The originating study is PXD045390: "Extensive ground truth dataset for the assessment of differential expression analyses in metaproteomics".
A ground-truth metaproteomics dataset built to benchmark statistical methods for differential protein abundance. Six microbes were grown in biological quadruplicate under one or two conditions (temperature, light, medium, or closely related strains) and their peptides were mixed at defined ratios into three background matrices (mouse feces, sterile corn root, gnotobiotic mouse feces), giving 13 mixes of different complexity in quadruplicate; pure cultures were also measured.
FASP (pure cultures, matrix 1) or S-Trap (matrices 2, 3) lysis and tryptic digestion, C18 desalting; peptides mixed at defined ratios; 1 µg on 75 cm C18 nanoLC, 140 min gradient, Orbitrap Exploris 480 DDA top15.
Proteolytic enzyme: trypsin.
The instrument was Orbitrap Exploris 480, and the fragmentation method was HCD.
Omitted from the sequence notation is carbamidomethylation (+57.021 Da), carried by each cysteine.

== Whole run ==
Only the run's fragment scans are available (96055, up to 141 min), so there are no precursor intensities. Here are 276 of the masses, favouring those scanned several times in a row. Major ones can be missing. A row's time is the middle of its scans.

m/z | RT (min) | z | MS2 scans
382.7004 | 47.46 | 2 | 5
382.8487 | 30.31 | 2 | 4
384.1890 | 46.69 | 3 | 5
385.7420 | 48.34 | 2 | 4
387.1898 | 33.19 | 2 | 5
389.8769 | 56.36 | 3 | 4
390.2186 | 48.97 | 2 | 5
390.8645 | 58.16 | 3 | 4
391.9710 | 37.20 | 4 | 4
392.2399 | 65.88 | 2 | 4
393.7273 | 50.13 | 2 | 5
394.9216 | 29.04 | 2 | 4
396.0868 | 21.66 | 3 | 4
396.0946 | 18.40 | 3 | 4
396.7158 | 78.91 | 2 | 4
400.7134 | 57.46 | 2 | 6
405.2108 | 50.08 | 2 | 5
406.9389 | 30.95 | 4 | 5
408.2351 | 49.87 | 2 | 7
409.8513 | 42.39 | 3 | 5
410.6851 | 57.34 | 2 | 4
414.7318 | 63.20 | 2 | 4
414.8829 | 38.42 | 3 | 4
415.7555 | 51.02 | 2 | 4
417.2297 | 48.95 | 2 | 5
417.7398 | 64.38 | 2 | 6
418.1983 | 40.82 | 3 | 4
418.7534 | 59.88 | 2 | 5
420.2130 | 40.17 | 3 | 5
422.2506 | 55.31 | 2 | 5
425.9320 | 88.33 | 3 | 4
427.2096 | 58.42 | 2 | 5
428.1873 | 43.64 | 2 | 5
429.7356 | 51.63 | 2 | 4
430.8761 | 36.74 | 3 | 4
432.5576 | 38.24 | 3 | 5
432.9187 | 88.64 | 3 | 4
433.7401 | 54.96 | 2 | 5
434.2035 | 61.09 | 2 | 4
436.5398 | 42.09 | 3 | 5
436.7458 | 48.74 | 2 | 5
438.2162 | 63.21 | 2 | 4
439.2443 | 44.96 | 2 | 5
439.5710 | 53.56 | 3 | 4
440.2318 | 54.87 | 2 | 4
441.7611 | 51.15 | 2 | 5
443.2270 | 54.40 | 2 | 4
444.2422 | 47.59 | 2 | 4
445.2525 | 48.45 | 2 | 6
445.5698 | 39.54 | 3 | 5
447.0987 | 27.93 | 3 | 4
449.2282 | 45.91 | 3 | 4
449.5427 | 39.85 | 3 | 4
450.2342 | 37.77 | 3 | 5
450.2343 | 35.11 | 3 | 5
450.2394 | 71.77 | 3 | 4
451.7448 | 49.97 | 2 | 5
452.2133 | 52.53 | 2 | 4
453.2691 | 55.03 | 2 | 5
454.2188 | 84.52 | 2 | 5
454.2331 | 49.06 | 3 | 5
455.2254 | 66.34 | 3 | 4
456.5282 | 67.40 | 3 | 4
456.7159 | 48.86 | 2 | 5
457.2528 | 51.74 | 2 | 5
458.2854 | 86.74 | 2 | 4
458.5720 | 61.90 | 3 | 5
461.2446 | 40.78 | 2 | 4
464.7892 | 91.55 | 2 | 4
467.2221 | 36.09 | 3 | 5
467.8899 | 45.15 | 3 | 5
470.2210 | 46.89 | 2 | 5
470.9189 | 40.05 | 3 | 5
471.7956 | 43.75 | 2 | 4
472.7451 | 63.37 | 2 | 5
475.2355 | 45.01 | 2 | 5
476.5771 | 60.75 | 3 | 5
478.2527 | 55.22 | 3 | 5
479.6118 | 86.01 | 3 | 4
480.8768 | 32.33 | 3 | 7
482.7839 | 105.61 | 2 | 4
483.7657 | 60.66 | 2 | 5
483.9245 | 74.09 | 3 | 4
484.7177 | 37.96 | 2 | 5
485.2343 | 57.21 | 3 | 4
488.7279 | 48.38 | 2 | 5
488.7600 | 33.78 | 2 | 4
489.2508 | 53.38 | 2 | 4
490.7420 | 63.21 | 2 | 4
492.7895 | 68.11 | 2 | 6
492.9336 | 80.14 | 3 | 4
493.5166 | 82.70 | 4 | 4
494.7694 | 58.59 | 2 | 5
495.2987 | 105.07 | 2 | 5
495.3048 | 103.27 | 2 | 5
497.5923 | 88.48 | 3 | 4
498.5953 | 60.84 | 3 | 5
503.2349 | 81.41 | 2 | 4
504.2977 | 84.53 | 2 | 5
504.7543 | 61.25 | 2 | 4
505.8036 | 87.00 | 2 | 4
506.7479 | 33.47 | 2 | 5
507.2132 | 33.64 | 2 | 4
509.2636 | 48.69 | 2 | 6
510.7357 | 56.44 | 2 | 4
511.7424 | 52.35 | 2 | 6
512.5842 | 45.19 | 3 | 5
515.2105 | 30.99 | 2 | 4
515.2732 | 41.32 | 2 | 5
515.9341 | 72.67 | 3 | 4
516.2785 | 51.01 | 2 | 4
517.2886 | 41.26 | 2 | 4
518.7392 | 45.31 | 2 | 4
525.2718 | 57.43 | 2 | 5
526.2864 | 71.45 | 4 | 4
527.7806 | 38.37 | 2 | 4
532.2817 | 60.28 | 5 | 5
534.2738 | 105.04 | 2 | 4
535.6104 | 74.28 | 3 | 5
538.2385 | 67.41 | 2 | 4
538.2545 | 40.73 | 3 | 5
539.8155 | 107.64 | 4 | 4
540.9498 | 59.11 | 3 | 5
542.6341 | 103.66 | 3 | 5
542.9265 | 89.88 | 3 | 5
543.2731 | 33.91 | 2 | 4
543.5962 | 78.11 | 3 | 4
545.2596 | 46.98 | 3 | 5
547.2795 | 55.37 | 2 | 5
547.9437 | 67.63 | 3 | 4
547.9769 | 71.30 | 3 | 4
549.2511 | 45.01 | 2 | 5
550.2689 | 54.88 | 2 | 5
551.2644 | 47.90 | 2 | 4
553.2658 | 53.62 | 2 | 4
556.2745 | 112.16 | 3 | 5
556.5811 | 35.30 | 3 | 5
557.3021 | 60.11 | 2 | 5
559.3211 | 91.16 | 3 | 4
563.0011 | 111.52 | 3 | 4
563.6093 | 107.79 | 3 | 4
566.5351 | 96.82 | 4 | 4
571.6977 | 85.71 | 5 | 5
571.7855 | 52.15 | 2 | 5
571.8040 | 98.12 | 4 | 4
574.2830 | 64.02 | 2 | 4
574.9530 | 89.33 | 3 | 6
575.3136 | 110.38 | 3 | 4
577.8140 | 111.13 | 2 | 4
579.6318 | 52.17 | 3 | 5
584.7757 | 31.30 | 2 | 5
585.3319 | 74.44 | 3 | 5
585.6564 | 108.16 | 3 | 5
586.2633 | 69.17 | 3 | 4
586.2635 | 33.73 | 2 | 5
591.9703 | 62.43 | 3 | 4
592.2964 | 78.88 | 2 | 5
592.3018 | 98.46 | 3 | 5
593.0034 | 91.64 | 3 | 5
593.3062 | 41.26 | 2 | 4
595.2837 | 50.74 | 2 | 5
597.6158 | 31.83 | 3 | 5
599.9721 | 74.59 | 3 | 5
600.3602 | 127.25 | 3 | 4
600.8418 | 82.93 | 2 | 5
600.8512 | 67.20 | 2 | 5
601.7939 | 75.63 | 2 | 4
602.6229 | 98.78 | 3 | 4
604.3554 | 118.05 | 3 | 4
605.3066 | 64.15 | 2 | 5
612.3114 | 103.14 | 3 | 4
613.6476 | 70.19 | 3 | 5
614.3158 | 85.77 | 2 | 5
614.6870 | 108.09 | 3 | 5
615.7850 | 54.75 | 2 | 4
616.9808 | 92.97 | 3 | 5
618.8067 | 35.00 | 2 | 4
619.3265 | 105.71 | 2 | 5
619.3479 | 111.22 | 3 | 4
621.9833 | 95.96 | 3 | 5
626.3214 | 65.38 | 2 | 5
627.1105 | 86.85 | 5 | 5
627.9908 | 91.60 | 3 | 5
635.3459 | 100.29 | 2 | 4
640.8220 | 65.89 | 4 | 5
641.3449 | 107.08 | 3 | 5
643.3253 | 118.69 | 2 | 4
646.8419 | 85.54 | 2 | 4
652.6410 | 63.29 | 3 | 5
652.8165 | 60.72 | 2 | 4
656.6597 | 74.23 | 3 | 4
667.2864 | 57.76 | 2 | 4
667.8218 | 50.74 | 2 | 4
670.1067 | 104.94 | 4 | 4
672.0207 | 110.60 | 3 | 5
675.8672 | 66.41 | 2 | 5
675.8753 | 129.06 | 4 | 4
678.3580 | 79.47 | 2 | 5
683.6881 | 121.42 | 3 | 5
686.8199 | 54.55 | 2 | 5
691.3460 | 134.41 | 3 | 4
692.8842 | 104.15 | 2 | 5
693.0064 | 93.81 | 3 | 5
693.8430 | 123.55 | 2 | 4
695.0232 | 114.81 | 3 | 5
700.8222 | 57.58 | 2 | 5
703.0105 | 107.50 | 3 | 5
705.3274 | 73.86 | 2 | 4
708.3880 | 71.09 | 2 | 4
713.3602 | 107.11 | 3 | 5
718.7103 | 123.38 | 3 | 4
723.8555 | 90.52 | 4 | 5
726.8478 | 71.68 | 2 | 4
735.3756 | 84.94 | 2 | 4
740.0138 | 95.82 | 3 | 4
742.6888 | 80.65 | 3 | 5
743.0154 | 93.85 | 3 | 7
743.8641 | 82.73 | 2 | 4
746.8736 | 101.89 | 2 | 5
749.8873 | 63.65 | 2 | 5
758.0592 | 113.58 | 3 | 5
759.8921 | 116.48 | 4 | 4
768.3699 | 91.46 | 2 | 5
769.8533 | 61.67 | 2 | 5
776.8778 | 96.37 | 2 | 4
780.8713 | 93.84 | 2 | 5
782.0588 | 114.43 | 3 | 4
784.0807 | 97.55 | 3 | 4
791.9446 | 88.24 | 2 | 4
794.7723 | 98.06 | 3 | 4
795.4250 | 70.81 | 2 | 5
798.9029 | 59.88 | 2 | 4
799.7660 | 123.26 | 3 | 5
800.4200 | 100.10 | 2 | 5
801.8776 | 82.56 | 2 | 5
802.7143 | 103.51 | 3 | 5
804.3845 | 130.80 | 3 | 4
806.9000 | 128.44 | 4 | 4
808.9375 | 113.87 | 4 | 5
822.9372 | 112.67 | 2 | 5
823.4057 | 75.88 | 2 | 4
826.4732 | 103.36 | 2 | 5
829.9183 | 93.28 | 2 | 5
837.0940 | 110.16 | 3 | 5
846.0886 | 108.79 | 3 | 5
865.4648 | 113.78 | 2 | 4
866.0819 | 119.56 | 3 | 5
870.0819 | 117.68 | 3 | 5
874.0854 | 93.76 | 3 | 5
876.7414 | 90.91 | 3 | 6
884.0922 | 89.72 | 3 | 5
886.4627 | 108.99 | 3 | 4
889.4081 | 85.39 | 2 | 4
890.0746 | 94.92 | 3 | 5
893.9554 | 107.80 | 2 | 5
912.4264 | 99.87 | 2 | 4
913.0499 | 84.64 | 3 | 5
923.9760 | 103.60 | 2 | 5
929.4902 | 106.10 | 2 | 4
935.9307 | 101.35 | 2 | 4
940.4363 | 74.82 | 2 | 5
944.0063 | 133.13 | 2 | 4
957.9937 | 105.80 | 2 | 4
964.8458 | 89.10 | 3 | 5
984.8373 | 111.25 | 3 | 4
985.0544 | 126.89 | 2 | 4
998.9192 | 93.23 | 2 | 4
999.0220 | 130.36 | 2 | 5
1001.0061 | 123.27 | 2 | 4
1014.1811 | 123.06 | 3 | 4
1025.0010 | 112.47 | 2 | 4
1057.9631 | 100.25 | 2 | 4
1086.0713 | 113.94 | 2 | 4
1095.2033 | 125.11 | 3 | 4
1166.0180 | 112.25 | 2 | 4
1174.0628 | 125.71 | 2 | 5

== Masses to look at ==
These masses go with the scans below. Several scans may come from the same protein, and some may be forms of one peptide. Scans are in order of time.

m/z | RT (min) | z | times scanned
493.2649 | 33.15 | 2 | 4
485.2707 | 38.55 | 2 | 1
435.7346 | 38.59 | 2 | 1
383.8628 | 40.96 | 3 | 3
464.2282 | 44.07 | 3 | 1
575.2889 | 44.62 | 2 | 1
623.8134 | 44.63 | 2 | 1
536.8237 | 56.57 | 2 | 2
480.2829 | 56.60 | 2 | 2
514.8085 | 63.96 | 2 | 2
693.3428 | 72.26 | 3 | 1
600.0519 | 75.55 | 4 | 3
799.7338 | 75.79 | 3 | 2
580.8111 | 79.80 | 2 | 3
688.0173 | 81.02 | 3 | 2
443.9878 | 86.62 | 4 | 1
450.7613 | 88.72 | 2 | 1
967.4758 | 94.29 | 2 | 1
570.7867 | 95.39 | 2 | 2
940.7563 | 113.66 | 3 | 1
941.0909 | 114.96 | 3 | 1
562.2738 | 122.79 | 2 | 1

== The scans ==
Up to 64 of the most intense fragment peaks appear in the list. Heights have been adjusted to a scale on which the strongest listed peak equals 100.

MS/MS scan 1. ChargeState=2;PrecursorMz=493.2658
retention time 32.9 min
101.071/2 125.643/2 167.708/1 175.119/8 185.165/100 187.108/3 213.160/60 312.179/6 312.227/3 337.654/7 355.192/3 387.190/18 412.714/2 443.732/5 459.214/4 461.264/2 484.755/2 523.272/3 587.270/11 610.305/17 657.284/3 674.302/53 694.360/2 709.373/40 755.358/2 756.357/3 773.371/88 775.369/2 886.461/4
Potential peptides:
  VIVSQM(ox)HR | secure
Ions assigned:
101.071 Imm-Q
175.119 y1
185.165 a2
187.108 int. VS
213.160 b2
312.179 y2
312.227 b3
337.654 y5++
355.192 y6-CH4SO++
387.190 y6++
443.732 y7++
459.214 y3
461.264 parent-CH4SO++
484.755 parent-NH3++
523.272 y4-CH4SO
587.270 y4
610.305 y5-CH4SO
657.284 y5-NH3
674.302 y5
709.373 y6-CH4SO
755.358 y6-H2O
773.371 y6
886.461 y7

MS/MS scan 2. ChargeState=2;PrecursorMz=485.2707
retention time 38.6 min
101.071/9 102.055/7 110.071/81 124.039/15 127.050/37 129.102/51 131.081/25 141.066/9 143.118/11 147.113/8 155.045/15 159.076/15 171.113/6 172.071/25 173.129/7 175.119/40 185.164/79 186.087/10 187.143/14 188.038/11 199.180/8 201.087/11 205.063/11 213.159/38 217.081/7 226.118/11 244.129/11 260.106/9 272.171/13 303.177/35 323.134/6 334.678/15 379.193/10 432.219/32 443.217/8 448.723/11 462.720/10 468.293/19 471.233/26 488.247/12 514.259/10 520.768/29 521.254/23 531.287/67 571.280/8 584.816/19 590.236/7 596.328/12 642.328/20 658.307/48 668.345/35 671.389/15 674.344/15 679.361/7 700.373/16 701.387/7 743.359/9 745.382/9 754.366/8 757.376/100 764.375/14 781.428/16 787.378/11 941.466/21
Compared with scan 1, this peptide measures about 15.99 Da lighter. Recurring here: scan 1's b2 and y1. Shifted by that mass, divided by the ion's charge: scan 1's y3 to 443.217, y4 to 571.280, y5 to 658.307, y6 to 757.376, y6++ to 379.193.
Potential peptides:
  VIVSQMHR | secure
Ions assigned:
101.071 Imm-Q
110.071 Imm-H
175.119 y1
185.164 a2
213.159 b2
379.193 y6++
443.217 y3
571.280 y4
658.307 y5
757.376 y6

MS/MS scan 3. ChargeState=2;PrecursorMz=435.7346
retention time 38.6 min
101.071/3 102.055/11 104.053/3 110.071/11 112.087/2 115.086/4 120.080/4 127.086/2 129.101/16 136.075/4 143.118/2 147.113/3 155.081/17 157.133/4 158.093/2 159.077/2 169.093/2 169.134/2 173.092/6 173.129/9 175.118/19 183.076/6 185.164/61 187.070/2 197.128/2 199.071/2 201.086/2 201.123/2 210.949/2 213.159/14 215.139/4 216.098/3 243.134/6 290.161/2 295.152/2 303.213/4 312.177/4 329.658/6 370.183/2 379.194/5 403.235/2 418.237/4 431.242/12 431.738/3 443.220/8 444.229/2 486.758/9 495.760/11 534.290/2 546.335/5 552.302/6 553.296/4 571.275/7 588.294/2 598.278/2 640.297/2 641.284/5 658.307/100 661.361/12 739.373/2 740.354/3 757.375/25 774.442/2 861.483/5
Relative to scan 2, the neutral mass is about 99.07 Da lighter. Shared peaks include scan 2's y1, y3, y4, y5, y6 and y6++.
Potential peptides:
  IVSQMHR | secure
Ions assigned:
101.071 Imm-Q
104.053 Imm-M
110.071 Imm-H
112.087 Imm-R-NH3
158.093 y1-NH3
175.118 y1
185.164 a2
213.159 b2
216.098 int. SQ
295.152 y2-NH3
312.177 y2
329.658 y5++
370.183 y6-H2O++
379.194 y6++
443.220 y3
571.275 y4
640.297 y5-H2O
641.284 y5-NH3
658.307 y5
740.354 y6-NH3
757.375 y6

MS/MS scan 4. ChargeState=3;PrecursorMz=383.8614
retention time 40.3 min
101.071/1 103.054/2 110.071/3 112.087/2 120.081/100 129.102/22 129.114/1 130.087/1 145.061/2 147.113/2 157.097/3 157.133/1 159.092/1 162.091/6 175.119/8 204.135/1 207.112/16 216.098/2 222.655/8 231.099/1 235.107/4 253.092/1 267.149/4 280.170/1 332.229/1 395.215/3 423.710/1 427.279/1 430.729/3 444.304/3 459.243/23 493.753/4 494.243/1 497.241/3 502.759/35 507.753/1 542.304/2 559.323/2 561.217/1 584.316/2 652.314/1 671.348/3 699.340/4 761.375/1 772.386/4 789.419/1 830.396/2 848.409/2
Potential peptides:
  GVFFDHDKGK | probable
Ions assigned:
110.071 Imm-H
120.081 Imm-F
129.102 a2
130.087 y1-NH3
147.113 y1
157.097 b2
204.135 y2
253.092 int. DH
332.229 y3
423.710 y7++
497.241 y8++
584.316 y5
699.340 y6

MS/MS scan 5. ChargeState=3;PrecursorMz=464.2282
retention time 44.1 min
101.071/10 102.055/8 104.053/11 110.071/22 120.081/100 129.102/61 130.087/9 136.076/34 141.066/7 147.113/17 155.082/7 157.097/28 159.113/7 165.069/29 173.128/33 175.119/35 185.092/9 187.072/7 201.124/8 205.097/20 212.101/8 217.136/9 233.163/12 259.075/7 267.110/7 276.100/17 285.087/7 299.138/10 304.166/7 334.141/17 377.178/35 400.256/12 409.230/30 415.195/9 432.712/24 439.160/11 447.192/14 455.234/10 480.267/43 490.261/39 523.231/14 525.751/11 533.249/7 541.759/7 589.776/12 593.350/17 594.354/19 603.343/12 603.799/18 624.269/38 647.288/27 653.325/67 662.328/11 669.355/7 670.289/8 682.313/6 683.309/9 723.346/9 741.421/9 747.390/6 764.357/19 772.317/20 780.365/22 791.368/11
Potential peptides: no confident match

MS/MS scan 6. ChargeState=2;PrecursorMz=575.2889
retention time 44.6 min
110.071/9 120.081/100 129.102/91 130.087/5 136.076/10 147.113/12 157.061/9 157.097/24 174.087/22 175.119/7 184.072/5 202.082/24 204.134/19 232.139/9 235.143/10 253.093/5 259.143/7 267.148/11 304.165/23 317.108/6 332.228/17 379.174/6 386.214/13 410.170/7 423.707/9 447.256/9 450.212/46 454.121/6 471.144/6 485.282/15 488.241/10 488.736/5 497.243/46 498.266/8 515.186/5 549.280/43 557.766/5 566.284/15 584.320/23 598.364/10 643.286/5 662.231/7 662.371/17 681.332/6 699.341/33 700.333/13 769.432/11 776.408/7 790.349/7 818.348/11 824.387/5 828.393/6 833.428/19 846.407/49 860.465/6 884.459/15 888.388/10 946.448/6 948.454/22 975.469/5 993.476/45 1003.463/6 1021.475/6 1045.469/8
The same neutral mass as scan 4, in a different charge state, but 4 min later. Recurring here: that scan's b2, y1, y2, y3, y5, y6, y7++ and y8++.
Potential peptides:
  GVFFDHDKGK | secure
Ions assigned:
110.071 Imm-H
120.081 Imm-F
129.102 a2
130.087 y1-NH3
147.113 y1
157.097 b2
204.134 y2
253.093 int. DH
304.165 b3
332.228 y3
410.170 int. FFD
423.707 y7++
447.256 y4
488.241 y8-H2O++
497.243 y8++
515.186 int. FDHD
566.284 parent-H2O++
584.320 y5
681.332 y6-H2O
699.341 y6
790.349 a7
818.348 b7
828.393 y7-H2O
846.407 y7
946.448 b8
975.469 y8-H2O
993.476 y8
1003.463 b9

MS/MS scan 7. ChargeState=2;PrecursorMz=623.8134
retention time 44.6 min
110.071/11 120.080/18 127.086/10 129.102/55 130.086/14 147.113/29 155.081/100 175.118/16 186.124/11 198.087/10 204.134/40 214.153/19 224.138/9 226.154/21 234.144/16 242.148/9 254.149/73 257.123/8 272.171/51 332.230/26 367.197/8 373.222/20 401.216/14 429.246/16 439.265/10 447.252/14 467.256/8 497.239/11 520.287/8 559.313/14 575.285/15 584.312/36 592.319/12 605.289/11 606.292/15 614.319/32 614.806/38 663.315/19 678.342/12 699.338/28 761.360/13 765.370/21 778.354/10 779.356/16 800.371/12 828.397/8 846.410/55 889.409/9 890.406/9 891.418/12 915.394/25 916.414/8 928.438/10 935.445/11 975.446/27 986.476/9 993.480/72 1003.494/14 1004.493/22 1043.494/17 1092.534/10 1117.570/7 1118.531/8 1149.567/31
Compared with scan 6, this peptide measures about 97.05 Da heavier. Shared peaks include that scan's y2, y3, y4, y5, y6, y7, y8 and y8++. Shifted by that mass: that scan's b2 to 254.149 (b3 here), b3 to 401.216 (b4 here), b7 to 915.394 (b8 here), b8 to 1043.494 (b9 here).
Potential peptides:
  PGVFFDHDKGK | secure
Ions assigned:
110.071 Imm-H
120.080 Imm-F
127.086 a2
129.102 y1-H2O
130.086 y1-NH3
147.113 y1
155.081 b2
186.124 y2-H2O
204.134 y2
226.154 a3
254.149 b3
332.230 y3
373.222 a4
401.216 b4
429.246 y4-H2O
447.252 y4
497.239 y8++
575.285 y10++
584.312 y5
614.806 parent-H2O++
663.315 b6
699.338 y6
800.371 b7
828.397 y7-H2O
846.410 y7
915.394 b8
993.480 y8
1043.494 b9
1092.534 y9
1149.567 y10

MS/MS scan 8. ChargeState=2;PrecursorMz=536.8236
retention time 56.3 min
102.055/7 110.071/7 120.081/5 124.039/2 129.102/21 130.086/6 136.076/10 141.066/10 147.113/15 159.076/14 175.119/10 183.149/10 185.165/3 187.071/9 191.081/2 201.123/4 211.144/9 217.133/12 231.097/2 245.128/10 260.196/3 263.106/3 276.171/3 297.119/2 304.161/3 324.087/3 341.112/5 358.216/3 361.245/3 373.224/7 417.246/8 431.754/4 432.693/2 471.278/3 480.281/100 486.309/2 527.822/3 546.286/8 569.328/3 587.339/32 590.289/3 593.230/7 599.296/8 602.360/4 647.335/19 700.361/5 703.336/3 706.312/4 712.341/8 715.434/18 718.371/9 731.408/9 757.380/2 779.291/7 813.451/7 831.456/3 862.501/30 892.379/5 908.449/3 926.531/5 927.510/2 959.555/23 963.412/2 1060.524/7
Potential peptides:
  IPFKPETLK | secure
Ions assigned:
102.055 Imm-E
120.081 Imm-F
129.102 y1-H2O
130.086 y1-NH3
147.113 y1
183.149 a2
211.144 b2
217.133 int. PF-CO
231.097 int. ET
245.128 int. PF
260.196 y2
276.171 int. FK
358.216 b3
361.245 y3
373.224 int. PFK
431.754 y7++
471.278 y8-H2O++
480.281 y8++
486.309 b4
527.822 parent-H2O++
569.328 y5-H2O
587.339 y5
700.361 int. PFKPET
715.434 y6
813.451 b7
862.501 y7
926.531 b8
959.555 y8
Probable co-eluting peptide: GEPEHGGDIATELER, 3+, precursor 537.25. Ions: y1 175.119, b2 187.071, y2 304.161, y3 417.246, y4 546.286, y5 647.335, y6 718.371, b8 779.291, y7 831.456, b9 892.379, b10 963.412, y10 1060.524

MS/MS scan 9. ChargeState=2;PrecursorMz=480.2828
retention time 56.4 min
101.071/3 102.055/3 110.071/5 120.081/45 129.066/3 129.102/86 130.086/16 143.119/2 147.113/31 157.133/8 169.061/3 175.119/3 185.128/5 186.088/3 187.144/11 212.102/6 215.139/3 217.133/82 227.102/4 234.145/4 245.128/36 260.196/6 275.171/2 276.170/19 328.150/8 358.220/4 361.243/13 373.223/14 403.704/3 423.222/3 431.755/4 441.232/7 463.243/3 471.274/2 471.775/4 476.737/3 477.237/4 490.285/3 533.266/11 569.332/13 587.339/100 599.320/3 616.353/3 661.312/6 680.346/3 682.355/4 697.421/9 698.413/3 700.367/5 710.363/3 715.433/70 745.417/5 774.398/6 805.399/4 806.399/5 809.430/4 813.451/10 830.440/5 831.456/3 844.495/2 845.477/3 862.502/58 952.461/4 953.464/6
Compared with scan 8, the neutral mass is about 113.08 Da lighter. Recurring here: scan 8's y1, y2, y3, y5, y6, y7 and y7++. Moved by the same mass: scan 8's b3 to 245.128 (b2 here), b4 to 373.223 (b3 here), b7 to 700.367 (b6 here), b8 to 813.451 (b7 here).
Potential peptides:
  PFKPETLK | secure
Ions assigned:
102.055 Imm-E
120.081 Imm-F
129.102 y1-H2O
130.086 y1-NH3
147.113 y1
187.144 int. TL-CO
215.139 int. TL
217.133 a2
227.102 int. PE
245.128 b2
260.196 y2
276.170 int. FK
328.150 int. PET
358.220 y6++
361.243 y3
373.223 b3
431.755 y7++
441.232 int. PETL
471.274 parent-H2O++
490.285 y4
569.332 y5-H2O
587.339 y5
599.320 b5
682.355 b6-H2O
697.421 y6-H2O
698.413 y6-NH3
700.367 b6
715.433 y6
813.451 b7
844.495 y7-H2O
845.477 y7-NH3
862.502 y7

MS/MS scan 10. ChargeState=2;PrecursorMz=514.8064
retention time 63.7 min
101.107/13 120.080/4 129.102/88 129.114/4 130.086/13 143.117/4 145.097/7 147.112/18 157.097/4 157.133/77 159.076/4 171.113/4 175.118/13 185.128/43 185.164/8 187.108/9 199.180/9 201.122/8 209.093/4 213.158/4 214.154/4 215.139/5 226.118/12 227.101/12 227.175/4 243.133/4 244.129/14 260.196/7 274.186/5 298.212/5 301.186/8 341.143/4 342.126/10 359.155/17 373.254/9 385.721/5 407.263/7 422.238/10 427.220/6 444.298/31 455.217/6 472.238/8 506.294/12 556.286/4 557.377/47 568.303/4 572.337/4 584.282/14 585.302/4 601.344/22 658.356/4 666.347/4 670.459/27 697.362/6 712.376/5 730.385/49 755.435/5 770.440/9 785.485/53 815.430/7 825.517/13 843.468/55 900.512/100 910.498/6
Potential peptides:
  KDDILAVVR | secure
Ions assigned:
101.107 a1
129.114 Imm-R
143.117 int. AV-CO
171.113 int. AV
175.118 y1
199.180 int. IL-CO
226.118 b2-H2O
227.101 b2-NH3
227.175 int. IL
244.129 b2
274.186 y2
341.143 b3-H2O
342.126 b3-NH3
359.155 b3
373.254 y3
472.238 b4
506.294 parent-NH3++
557.377 y5
670.459 y6
785.485 y7
900.512 y8
Probable co-eluting peptide: ALIEGHFLK, 2+, precursor 514.30. Ions: y1 147.112, b2 185.128, y2 260.196, b3 298.212, y3 407.263, y5 601.344, y6 730.385, y7 843.468

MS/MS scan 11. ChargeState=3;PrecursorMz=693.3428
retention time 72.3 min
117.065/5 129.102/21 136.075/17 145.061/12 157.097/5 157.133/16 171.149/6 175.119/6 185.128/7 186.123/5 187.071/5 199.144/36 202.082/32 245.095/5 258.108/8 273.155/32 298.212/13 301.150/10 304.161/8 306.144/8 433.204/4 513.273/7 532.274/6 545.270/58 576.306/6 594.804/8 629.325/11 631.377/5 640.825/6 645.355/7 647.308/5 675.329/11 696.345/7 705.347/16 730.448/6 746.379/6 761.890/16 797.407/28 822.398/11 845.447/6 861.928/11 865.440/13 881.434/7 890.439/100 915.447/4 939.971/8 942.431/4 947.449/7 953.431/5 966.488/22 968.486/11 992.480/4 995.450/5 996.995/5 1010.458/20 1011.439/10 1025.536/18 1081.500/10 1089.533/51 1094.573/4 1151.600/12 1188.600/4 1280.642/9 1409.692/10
Potential peptides:
  AITEM(ox)VDADTGEVVVEAGKK | uncertain
Ions assigned:
129.102 y1-H2O
157.133 a2
185.128 b2
631.377 y6
730.448 y7
947.449 y18++
Probable co-eluting peptide: SGGVGEAIEEGKTGYLVEER, 3+, precursor 694.01. Ions: b2 145.061, y1 175.119, b3 202.082, b4 301.150, y2 304.161, y3 433.204, y4 532.274, y5 645.355, y7 865.440, y8 966.488, y10 1151.600, y11 1280.642, y12 1409.692

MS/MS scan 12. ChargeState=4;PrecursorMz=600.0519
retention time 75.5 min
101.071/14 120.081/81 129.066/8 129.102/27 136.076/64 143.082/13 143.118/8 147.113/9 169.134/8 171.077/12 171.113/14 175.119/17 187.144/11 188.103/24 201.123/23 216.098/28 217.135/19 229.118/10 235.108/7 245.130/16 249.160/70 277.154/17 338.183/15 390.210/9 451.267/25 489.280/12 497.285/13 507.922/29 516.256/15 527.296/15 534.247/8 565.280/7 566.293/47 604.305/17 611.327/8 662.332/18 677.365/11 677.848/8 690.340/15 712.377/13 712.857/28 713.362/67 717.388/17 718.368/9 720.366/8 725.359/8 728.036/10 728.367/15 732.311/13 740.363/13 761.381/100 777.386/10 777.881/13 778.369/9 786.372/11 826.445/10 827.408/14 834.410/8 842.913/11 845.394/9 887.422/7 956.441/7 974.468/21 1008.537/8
Potential peptides:
  NTLTADKNENRQDALFDIYR | probable
Ions assigned:
101.071 Imm-Q
120.081 Imm-F
136.076 Imm-Y
175.119 y1
188.103 a2
201.123 int. DI-CO
216.098 b2
229.118 int. DI
338.183 y2
451.267 y3
566.293 y4
690.340 y17+++
713.362 y5
728.036 y18+++
728.367 y18+++ isotope
761.381 y12-H2O++
786.372 b14++
826.445 y6
827.408 y13++
834.410 b15-NH3++
842.913 b15++
Probable co-eluting peptide: LYPTADEYKLDVASGR, 3+, precursor 599.97. Ions: b2 277.154, y4 390.210, y5 489.280, y6 604.305, y7 717.388

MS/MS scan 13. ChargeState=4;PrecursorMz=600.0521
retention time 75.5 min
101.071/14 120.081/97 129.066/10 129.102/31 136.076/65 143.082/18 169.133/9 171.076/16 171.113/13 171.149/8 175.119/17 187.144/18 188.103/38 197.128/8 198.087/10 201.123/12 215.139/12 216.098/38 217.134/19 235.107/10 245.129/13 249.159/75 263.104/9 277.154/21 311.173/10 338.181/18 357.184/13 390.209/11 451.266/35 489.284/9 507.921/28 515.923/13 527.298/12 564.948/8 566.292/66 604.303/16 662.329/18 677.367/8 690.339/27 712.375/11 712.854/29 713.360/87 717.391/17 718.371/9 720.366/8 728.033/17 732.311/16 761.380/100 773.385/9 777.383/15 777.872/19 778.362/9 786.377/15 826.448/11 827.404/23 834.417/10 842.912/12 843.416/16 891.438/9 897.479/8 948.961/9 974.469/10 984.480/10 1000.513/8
Same precursor as scan 12 and at about the same time. The peaks in common include that scan's y2, y3, y4, y5, y6, y13++, y17+++ and y18+++.
Potential peptides:
  NTLTADKNENRQDALFDIYR | secure
Ions assigned:
101.071 Imm-Q
120.081 Imm-F
136.076 Imm-Y
175.119 y1
187.144 int. TL-CO
188.103 a2
197.128 int. TL-H2O
198.087 b2-H2O
215.139 int. TL
216.098 b2
235.107 int. FD-CO
249.159 int. IY-CO
263.104 int. FD
277.154 int. IY
311.173 b3-H2O
338.181 y2
357.184 y5++
451.266 y3
566.292 y4
690.339 y17+++
713.360 y5
728.033 y18+++
761.380 y12-H2O++
786.377 b14++
826.448 y6
827.404 y13++
842.912 b15++
843.416 b15++ isotope
897.479 y7
948.961 y15++
984.480 y16++

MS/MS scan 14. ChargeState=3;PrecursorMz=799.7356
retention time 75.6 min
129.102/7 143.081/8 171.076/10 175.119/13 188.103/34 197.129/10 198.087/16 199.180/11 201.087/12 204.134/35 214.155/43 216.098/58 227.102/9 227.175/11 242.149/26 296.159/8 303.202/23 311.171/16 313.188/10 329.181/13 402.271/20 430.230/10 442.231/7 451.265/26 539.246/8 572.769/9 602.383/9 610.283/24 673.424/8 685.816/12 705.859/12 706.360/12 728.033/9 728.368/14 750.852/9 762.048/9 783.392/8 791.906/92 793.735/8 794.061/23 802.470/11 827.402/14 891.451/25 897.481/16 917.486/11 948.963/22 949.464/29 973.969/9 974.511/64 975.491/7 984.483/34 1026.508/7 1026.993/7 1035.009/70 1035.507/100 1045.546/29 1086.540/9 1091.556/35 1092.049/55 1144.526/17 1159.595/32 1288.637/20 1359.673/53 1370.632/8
Same neutral mass as scan 13, at another charge and at about the same time. Shared peaks include that scan's b2, y1, y3, y7, y13++, y15++, y16++ and y18+++.
Potential peptides:
  NTLTADKNENRQDALFDIYR | secure
Ions assigned:
175.119 y1
188.103 a2
198.087 b2-H2O
216.098 b2
311.171 b3-H2O
329.181 b3
430.230 b4
451.265 y3
539.246 int. FDIY
705.859 y11++
706.360 y11++ isotope
728.033 y18+++
728.368 y18+++ isotope
750.852 b13++
793.735 parent-H2O+++
794.061 parent-NH3+++
827.402 y13++
891.451 y14++
897.481 y7
948.963 y15++
949.464 y15++ isotope
973.969 b17++
984.483 y16++
1035.009 y17++
1035.507 y17++ isotope
1091.556 y18++
1092.049 y18++ isotope

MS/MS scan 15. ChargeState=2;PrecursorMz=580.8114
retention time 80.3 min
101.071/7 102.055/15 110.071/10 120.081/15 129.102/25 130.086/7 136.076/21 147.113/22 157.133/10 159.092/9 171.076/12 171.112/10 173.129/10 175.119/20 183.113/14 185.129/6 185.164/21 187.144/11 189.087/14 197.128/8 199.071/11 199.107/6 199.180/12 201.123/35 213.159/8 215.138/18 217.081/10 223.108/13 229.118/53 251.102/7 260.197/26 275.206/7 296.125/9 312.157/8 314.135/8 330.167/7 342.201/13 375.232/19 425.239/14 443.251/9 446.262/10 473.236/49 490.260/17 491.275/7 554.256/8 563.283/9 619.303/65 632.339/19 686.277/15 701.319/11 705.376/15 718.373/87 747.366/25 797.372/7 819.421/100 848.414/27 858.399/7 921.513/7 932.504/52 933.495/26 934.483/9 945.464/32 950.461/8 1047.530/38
Potential peptides:
  LDLTVEDTVR | secure
Ions assigned:
102.055 Imm-E
175.119 y1
187.144 int. LT-CO
197.128 int. LT-H2O
201.123 a2
215.138 int. LT
229.118 b2
312.157 int. DLT-H2O
330.167 int. DLT
342.201 b3
375.232 y3
425.239 b4-H2O
443.251 b4
473.236 y4-NH3
490.260 y4
619.303 y5
718.373 y6
819.421 y7
932.504 y8
1047.530 y9
Probable co-eluting peptide: ESPTDWADLK, 2+, precursor 581.27. Ions: y1 147.113, b2 217.081, y2 260.197, b3 314.135, y4 446.262, y5 632.339, y6 747.366, y7 848.414, y8 945.464

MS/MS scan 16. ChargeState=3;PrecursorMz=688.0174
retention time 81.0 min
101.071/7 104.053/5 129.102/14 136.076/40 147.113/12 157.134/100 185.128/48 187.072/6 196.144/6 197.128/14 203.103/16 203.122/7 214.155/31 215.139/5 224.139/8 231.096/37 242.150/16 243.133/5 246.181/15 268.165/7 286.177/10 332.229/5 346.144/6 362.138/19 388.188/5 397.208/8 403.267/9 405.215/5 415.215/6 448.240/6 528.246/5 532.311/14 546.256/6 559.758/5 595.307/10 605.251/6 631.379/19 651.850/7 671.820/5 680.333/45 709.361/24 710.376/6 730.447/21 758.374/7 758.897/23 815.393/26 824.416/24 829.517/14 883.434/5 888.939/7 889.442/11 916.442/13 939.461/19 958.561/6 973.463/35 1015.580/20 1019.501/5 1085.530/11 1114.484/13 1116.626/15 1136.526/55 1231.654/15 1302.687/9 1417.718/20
Potential peptides:
  AITEMVDADTGEVVVEAGKK | secure
Ions assigned:
104.053 Imm-M
129.102 y1-H2O
147.113 y1
157.134 a2
185.128 b2
187.072 int. DA
197.128 int. IT-H2O
203.103 int. TE-CO
215.139 int. IT
231.096 int. TE
268.165 b3-H2O
286.177 b3
332.229 y3
346.144 int. MVD
362.138 int. TEM
397.208 b4-H2O
403.267 y4
415.215 b4
528.246 b5-H2O
532.311 y5
546.256 b5
631.379 y6
651.850 y13++
709.361 y14++
730.447 y7
758.897 y15++
824.416 y16++
829.517 y8
888.939 y17++
889.442 y17++ isotope
939.461 y18++
958.561 y9
1015.580 y10
1116.626 y11
1231.654 y12
1302.687 y13
1417.718 y14

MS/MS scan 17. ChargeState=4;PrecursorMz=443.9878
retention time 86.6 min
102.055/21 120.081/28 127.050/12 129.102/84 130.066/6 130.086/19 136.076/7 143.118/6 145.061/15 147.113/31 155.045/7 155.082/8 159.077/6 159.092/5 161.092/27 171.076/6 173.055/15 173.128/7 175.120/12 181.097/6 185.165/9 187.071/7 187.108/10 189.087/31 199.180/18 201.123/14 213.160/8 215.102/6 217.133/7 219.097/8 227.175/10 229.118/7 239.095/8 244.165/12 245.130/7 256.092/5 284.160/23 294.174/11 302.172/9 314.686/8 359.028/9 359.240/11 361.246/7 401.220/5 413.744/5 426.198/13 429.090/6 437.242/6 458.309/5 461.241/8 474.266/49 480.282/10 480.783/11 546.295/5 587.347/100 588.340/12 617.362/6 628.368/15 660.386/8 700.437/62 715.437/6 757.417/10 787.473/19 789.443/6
Compared with scan 8, this peptide measures about 700.29 Da heavier. The peaks in common include scan 8's y1, y3, y5, y6 and y8++.
Potential peptides:
  DGEGWRIPFKPETLK | probable
Ions assigned:
102.055 Imm-E
120.081 Imm-F
129.102 y1-H2O
130.086 y1-NH3
145.061 a2
147.113 y1
155.045 b2-H2O
159.092 Imm-W
173.055 b2
294.174 y5++
361.246 y3
480.282 y8++
480.783 y8++ isotope
587.347 y5
715.437 y6
Probable co-eluting peptide: TSLLDAIR, 2+, precursor 444.76. Ions: y1 175.120, b2 189.087, b3 302.172, y3 359.240, y4 474.266, y6 700.437, y7 787.473

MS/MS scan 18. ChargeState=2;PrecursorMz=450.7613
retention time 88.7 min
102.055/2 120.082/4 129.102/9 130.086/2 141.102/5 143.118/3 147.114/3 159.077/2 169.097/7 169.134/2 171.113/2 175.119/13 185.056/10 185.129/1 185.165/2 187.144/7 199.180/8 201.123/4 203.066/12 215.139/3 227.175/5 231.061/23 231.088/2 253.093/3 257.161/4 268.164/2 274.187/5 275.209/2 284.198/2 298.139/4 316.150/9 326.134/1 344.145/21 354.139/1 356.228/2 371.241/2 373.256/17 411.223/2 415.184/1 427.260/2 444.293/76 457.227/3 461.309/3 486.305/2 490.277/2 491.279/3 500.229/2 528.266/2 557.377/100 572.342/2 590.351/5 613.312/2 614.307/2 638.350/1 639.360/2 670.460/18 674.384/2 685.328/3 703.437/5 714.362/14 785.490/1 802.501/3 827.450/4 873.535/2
Against scan 10, the neutral mass is about 128.09 Da lighter. The peaks in common include that scan's y1, y2, y3, y5, y6 and y7. Shifted by that mass: scan 10's b3 to 231.061 (b2 here), b4 to 344.145 (b3 here).
Potential peptides:
  DDILAVVR | secure
Ions assigned:
143.118 int. AV-CO
171.113 int. AV
175.119 y1
185.129 int. LA
199.180 int. IL-CO
203.066 a2
227.175 int. IL
231.061 b2
257.161 y2-NH3
274.187 y2
284.198 int. LAV
316.150 a3
326.134 b3-H2O
344.145 b3
356.228 y3-NH3
373.256 y3
444.293 y4
457.227 b4
528.266 b5
557.377 y5
670.460 y6
785.490 y7
Probable co-eluting peptide: TIRPMDLPAVIESVKK, 4+, precursor 450.01. Ions: y1 147.114, b2 215.139, y2 275.209, b3 371.241, y4 461.309, y5 590.351, y6 703.437, b6 714.362, y7 802.501, b7 827.450, y8 873.535

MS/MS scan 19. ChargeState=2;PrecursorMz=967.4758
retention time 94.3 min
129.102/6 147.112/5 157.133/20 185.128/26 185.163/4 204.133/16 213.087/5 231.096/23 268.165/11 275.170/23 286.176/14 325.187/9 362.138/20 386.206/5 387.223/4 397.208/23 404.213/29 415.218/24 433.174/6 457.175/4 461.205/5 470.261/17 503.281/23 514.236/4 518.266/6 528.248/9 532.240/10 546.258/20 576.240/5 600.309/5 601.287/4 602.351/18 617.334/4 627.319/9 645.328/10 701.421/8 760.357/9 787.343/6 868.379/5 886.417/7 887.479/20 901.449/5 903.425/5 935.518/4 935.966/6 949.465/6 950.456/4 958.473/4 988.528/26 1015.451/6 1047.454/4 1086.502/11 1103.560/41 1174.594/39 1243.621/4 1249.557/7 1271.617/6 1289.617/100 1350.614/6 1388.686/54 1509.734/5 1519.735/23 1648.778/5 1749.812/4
Relative to scan 16, the neutral mass is about 128.09 Da lighter. The peaks in common include scan 16's b2, b3, b4, b5 and y1. Shifted by that mass: that scan's y3 to 204.133 (y2 here), y4 to 275.170 (y3 here), y5 to 404.213 (y4 here), y6 to 503.281 (y5 here), y7 to 602.351 (y6 here).
Potential peptides:
  AITEMVDADTGEVVVEAGK | secure
Ions assigned:
129.102 y1-H2O
147.112 y1
157.133 a2
185.128 b2
204.133 y2
213.087 int. TE-H2O
231.096 int. TE
268.165 b3-H2O
275.170 y3
286.176 b3
362.138 int. TEM
386.206 y4-H2O
387.223 a4
397.208 b4-H2O
404.213 y4
415.218 b4
461.205 int. TEMV
503.281 y5
518.266 a5
528.248 b5-H2O
546.258 b5
602.351 y6
617.334 a6
627.319 b6-H2O
645.328 b6
701.421 y7
760.357 b7
887.479 y9
958.473 parent-H2O++
988.528 y10
1047.454 b10
1103.560 y11
1174.594 y12
1271.617 y13-H2O
1289.617 y13
1388.686 y14
1519.735 y15
1648.778 y16
1749.812 y17

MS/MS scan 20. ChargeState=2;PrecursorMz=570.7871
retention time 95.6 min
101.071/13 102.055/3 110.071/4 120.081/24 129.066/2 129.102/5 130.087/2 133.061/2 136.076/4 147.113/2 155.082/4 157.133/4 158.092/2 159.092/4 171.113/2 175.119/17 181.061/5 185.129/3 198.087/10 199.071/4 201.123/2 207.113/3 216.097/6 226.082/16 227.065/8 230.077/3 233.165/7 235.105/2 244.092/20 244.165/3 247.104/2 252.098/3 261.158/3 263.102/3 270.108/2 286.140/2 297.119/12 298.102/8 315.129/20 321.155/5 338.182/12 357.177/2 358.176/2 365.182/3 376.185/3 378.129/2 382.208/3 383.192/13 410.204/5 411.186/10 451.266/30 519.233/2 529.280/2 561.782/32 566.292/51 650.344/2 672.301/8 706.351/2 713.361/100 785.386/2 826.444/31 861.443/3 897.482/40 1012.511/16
Against scan 12, the neutral mass is about 1256.62 Da lighter. Recurring here: that scan's y1, y2, y3, y4, y5 and y6.
Potential peptides:
  QDALFDIYR | secure
Ions assigned:
101.071 a1
120.081 Imm-F
136.076 Imm-Y
157.133 int. AL-CO
158.092 y1-NH3
175.119 y1
185.129 int. AL
216.097 a2
226.082 b2-H2O
227.065 b2-NH3
233.165 int. LF-CO
235.105 int. FD-CO
244.092 b2
261.158 int. LF
263.102 int. FD
297.119 b3-H2O
298.102 b3-NH3
315.129 b3
321.155 y2-NH3
338.182 y2
376.185 int. LFD
410.204 b4-H2O
411.186 b4-NH3
451.266 y3
561.782 parent-H2O++
566.292 y4
672.301 b6-H2O
713.361 y5
785.386 b7-H2O
826.444 y6
897.482 y7
1012.511 y8

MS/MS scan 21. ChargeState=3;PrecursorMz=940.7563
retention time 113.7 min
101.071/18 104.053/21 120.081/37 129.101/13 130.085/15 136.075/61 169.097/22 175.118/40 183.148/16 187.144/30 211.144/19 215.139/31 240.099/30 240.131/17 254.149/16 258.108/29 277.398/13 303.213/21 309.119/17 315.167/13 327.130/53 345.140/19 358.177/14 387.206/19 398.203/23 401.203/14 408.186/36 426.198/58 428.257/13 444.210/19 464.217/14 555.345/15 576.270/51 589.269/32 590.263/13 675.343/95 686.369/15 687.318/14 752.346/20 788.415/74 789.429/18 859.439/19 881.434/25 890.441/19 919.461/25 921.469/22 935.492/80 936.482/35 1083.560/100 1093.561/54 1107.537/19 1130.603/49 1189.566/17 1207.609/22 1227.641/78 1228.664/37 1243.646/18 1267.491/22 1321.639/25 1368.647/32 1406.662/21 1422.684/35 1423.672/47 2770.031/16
Potential peptides:
  EQSVYMGDMPLM(ox)TNNGTFIVNGTER | favoured
  EQSVYMGDM(ox)PLMTNNGTFIVNGTER | outside chance
  EQSVYM(ox)GDMPLMTNNGTFIVNGTER | outside chance
The doubt is over which residue is modified.
Ions assigned, taking the likeliest candidate:
101.071 Imm-Q
104.053 Imm-M
120.081 Imm-F
136.075 Imm-Y
175.118 y1
183.148 int. PL-CO
211.144 int. PL
240.099 b2-H2O
258.108 b2
315.167 int. QSV
327.130 b3-H2O
345.140 b3
358.177 int. PLM(ox)
387.206 y3-H2O
426.198 b4-H2O
444.210 b4
576.270 y5
589.269 b5-H2O
675.343 y6
788.415 y7
881.434 y16-H2O++
890.441 y16++
935.492 y8
1093.561 y10
1207.609 y11
1321.639 y12
1422.684 y13

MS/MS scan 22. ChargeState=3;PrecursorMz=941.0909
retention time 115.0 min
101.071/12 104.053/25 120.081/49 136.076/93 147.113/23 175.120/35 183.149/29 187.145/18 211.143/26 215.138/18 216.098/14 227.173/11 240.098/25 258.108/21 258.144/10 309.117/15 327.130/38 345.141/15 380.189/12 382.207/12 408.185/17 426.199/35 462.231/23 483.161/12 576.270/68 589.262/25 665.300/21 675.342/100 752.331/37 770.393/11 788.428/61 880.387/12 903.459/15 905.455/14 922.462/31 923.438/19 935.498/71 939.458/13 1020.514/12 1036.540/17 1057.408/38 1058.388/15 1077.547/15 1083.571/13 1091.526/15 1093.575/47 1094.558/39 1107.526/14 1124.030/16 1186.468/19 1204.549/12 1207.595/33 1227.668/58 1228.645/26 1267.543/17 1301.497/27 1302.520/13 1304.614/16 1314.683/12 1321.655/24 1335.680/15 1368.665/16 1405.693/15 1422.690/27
Potential peptides:
  EQSVYMGDM(ox)PLMTNNGTFIVNGTER via the M+1 peak | uncertain
  EQSVYM(ox)GDMPLMTNNGTFIVNGTER via the M+1 peak | outside chance
The doubt is over which residue is modified.
Ions assigned, taking the likeliest candidate:
101.071 Imm-Q
104.053 Imm-M
120.081 Imm-F
136.076 Imm-Y
175.120 y1
183.149 int. PL-CO
211.143 int. PL
216.098 int. QS
240.098 b2-H2O
258.108 b2
327.130 b3-H2O
345.141 b3
426.199 b4-H2O
462.231 y4
576.270 y5
589.262 b5-H2O
675.342 y6
788.428 y7
935.498 y8
1036.540 y9
1057.408 b9
1093.575 y10
1207.595 y11
1267.543 b11
1304.614 y12-NH3
1321.655 y12
1405.693 y13-NH3
1422.690 y13

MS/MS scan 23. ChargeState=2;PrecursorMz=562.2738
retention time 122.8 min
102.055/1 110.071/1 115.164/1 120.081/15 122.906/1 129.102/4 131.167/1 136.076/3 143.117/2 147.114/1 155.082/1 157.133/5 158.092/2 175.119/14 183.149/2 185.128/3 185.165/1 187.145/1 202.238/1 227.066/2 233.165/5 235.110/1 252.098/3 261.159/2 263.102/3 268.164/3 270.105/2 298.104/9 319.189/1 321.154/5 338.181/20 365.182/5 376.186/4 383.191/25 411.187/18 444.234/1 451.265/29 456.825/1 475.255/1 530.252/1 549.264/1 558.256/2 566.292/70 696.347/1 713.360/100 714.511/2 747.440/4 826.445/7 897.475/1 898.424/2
Relative to scan 20, the neutral mass is about 17.03 Da lighter. Shared peaks include that scan's y1, y2, y3, y4, y5, y6 and y7. Shifted by that mass: that scan's b2 to 227.066, b3 to 298.104.
Potential peptides:
  (pyro)-QDALFDIYR | secure
Ions assigned:
120.081 Imm-F
136.076 Imm-Y
157.133 int. AL-CO
158.092 y1-NH3
175.119 y1
185.128 int. AL
227.066 b2
233.165 int. LF-CO
261.159 int. LF
263.102 int. FD
270.105 a3
298.104 b3
321.154 y2-NH3
338.181 y2
376.186 int. LFD
383.191 a4
411.187 b4
451.265 y3
549.264 y4-NH3
558.256 b5
566.292 y4
713.360 y5
826.445 y6
897.475 y7

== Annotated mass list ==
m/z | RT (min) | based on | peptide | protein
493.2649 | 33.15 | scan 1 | VIVSQM(ox)HR | rpoB
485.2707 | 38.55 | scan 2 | VIVSQMHR | rpoB
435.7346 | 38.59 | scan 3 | IVSQMHR | rpoB
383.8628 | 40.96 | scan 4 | GVFFDHDKGK | rpoB
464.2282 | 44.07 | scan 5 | unknown | -
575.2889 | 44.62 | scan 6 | GVFFDHDKGK | rpoB
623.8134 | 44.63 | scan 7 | PGVFFDHDKGK | rpoB
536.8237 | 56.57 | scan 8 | IPFKPETLK | rpoB
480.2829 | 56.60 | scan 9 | PFKPETLK | rpoB
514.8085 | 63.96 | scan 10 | KDDILAVVR | rpoB
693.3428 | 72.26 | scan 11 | AITEM(ox)VDADTGEVVVEAGKK (uncertain) | rpoB, if the peptide is right
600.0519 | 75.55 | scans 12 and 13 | NTLTADKNENRQDALFDIYR | rpoB
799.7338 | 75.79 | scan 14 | NTLTADKNENRQDALFDIYR | rpoB
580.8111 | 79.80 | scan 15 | LDLTVEDTVR | rpoB
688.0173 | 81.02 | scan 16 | AITEMVDADTGEVVVEAGKK | rpoB
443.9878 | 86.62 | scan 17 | DGEGWRIPFKPETLK | rpoB
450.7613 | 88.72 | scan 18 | DDILAVVR | rpoB
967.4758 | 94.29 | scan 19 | AITEMVDADTGEVVVEAGK | rpoB
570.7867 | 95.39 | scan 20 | QDALFDIYR | rpoB
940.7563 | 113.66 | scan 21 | EQSVYMGDMPLM(ox)TNNGTFIVNGTER (site uncertain) | rpoB
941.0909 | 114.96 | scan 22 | EQSVYMGDM(ox)PLMTNNGTFIVNGTER via the M+1 peak (site uncertain) | rpoB
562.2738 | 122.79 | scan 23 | (pyro)-QDALFDIYR | rpoB

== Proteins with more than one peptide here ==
- Scans 1, 2, 3, 4, 6, 7, 8, 9, 10, 12, 13, 14, 15, 16, 17, 18, 19, 20, 21, 22 and 23: 15 peptides of DNA-directed RNA polymerase subunit beta (rpoB, Q1MIE9, Rhizobium johnstonii). These scans cover residues 127-159, 161-171, 241-255, 259-278, 359-378, 419-428 and 432-440 of its 1379 residues. Scan 11 may belong here too.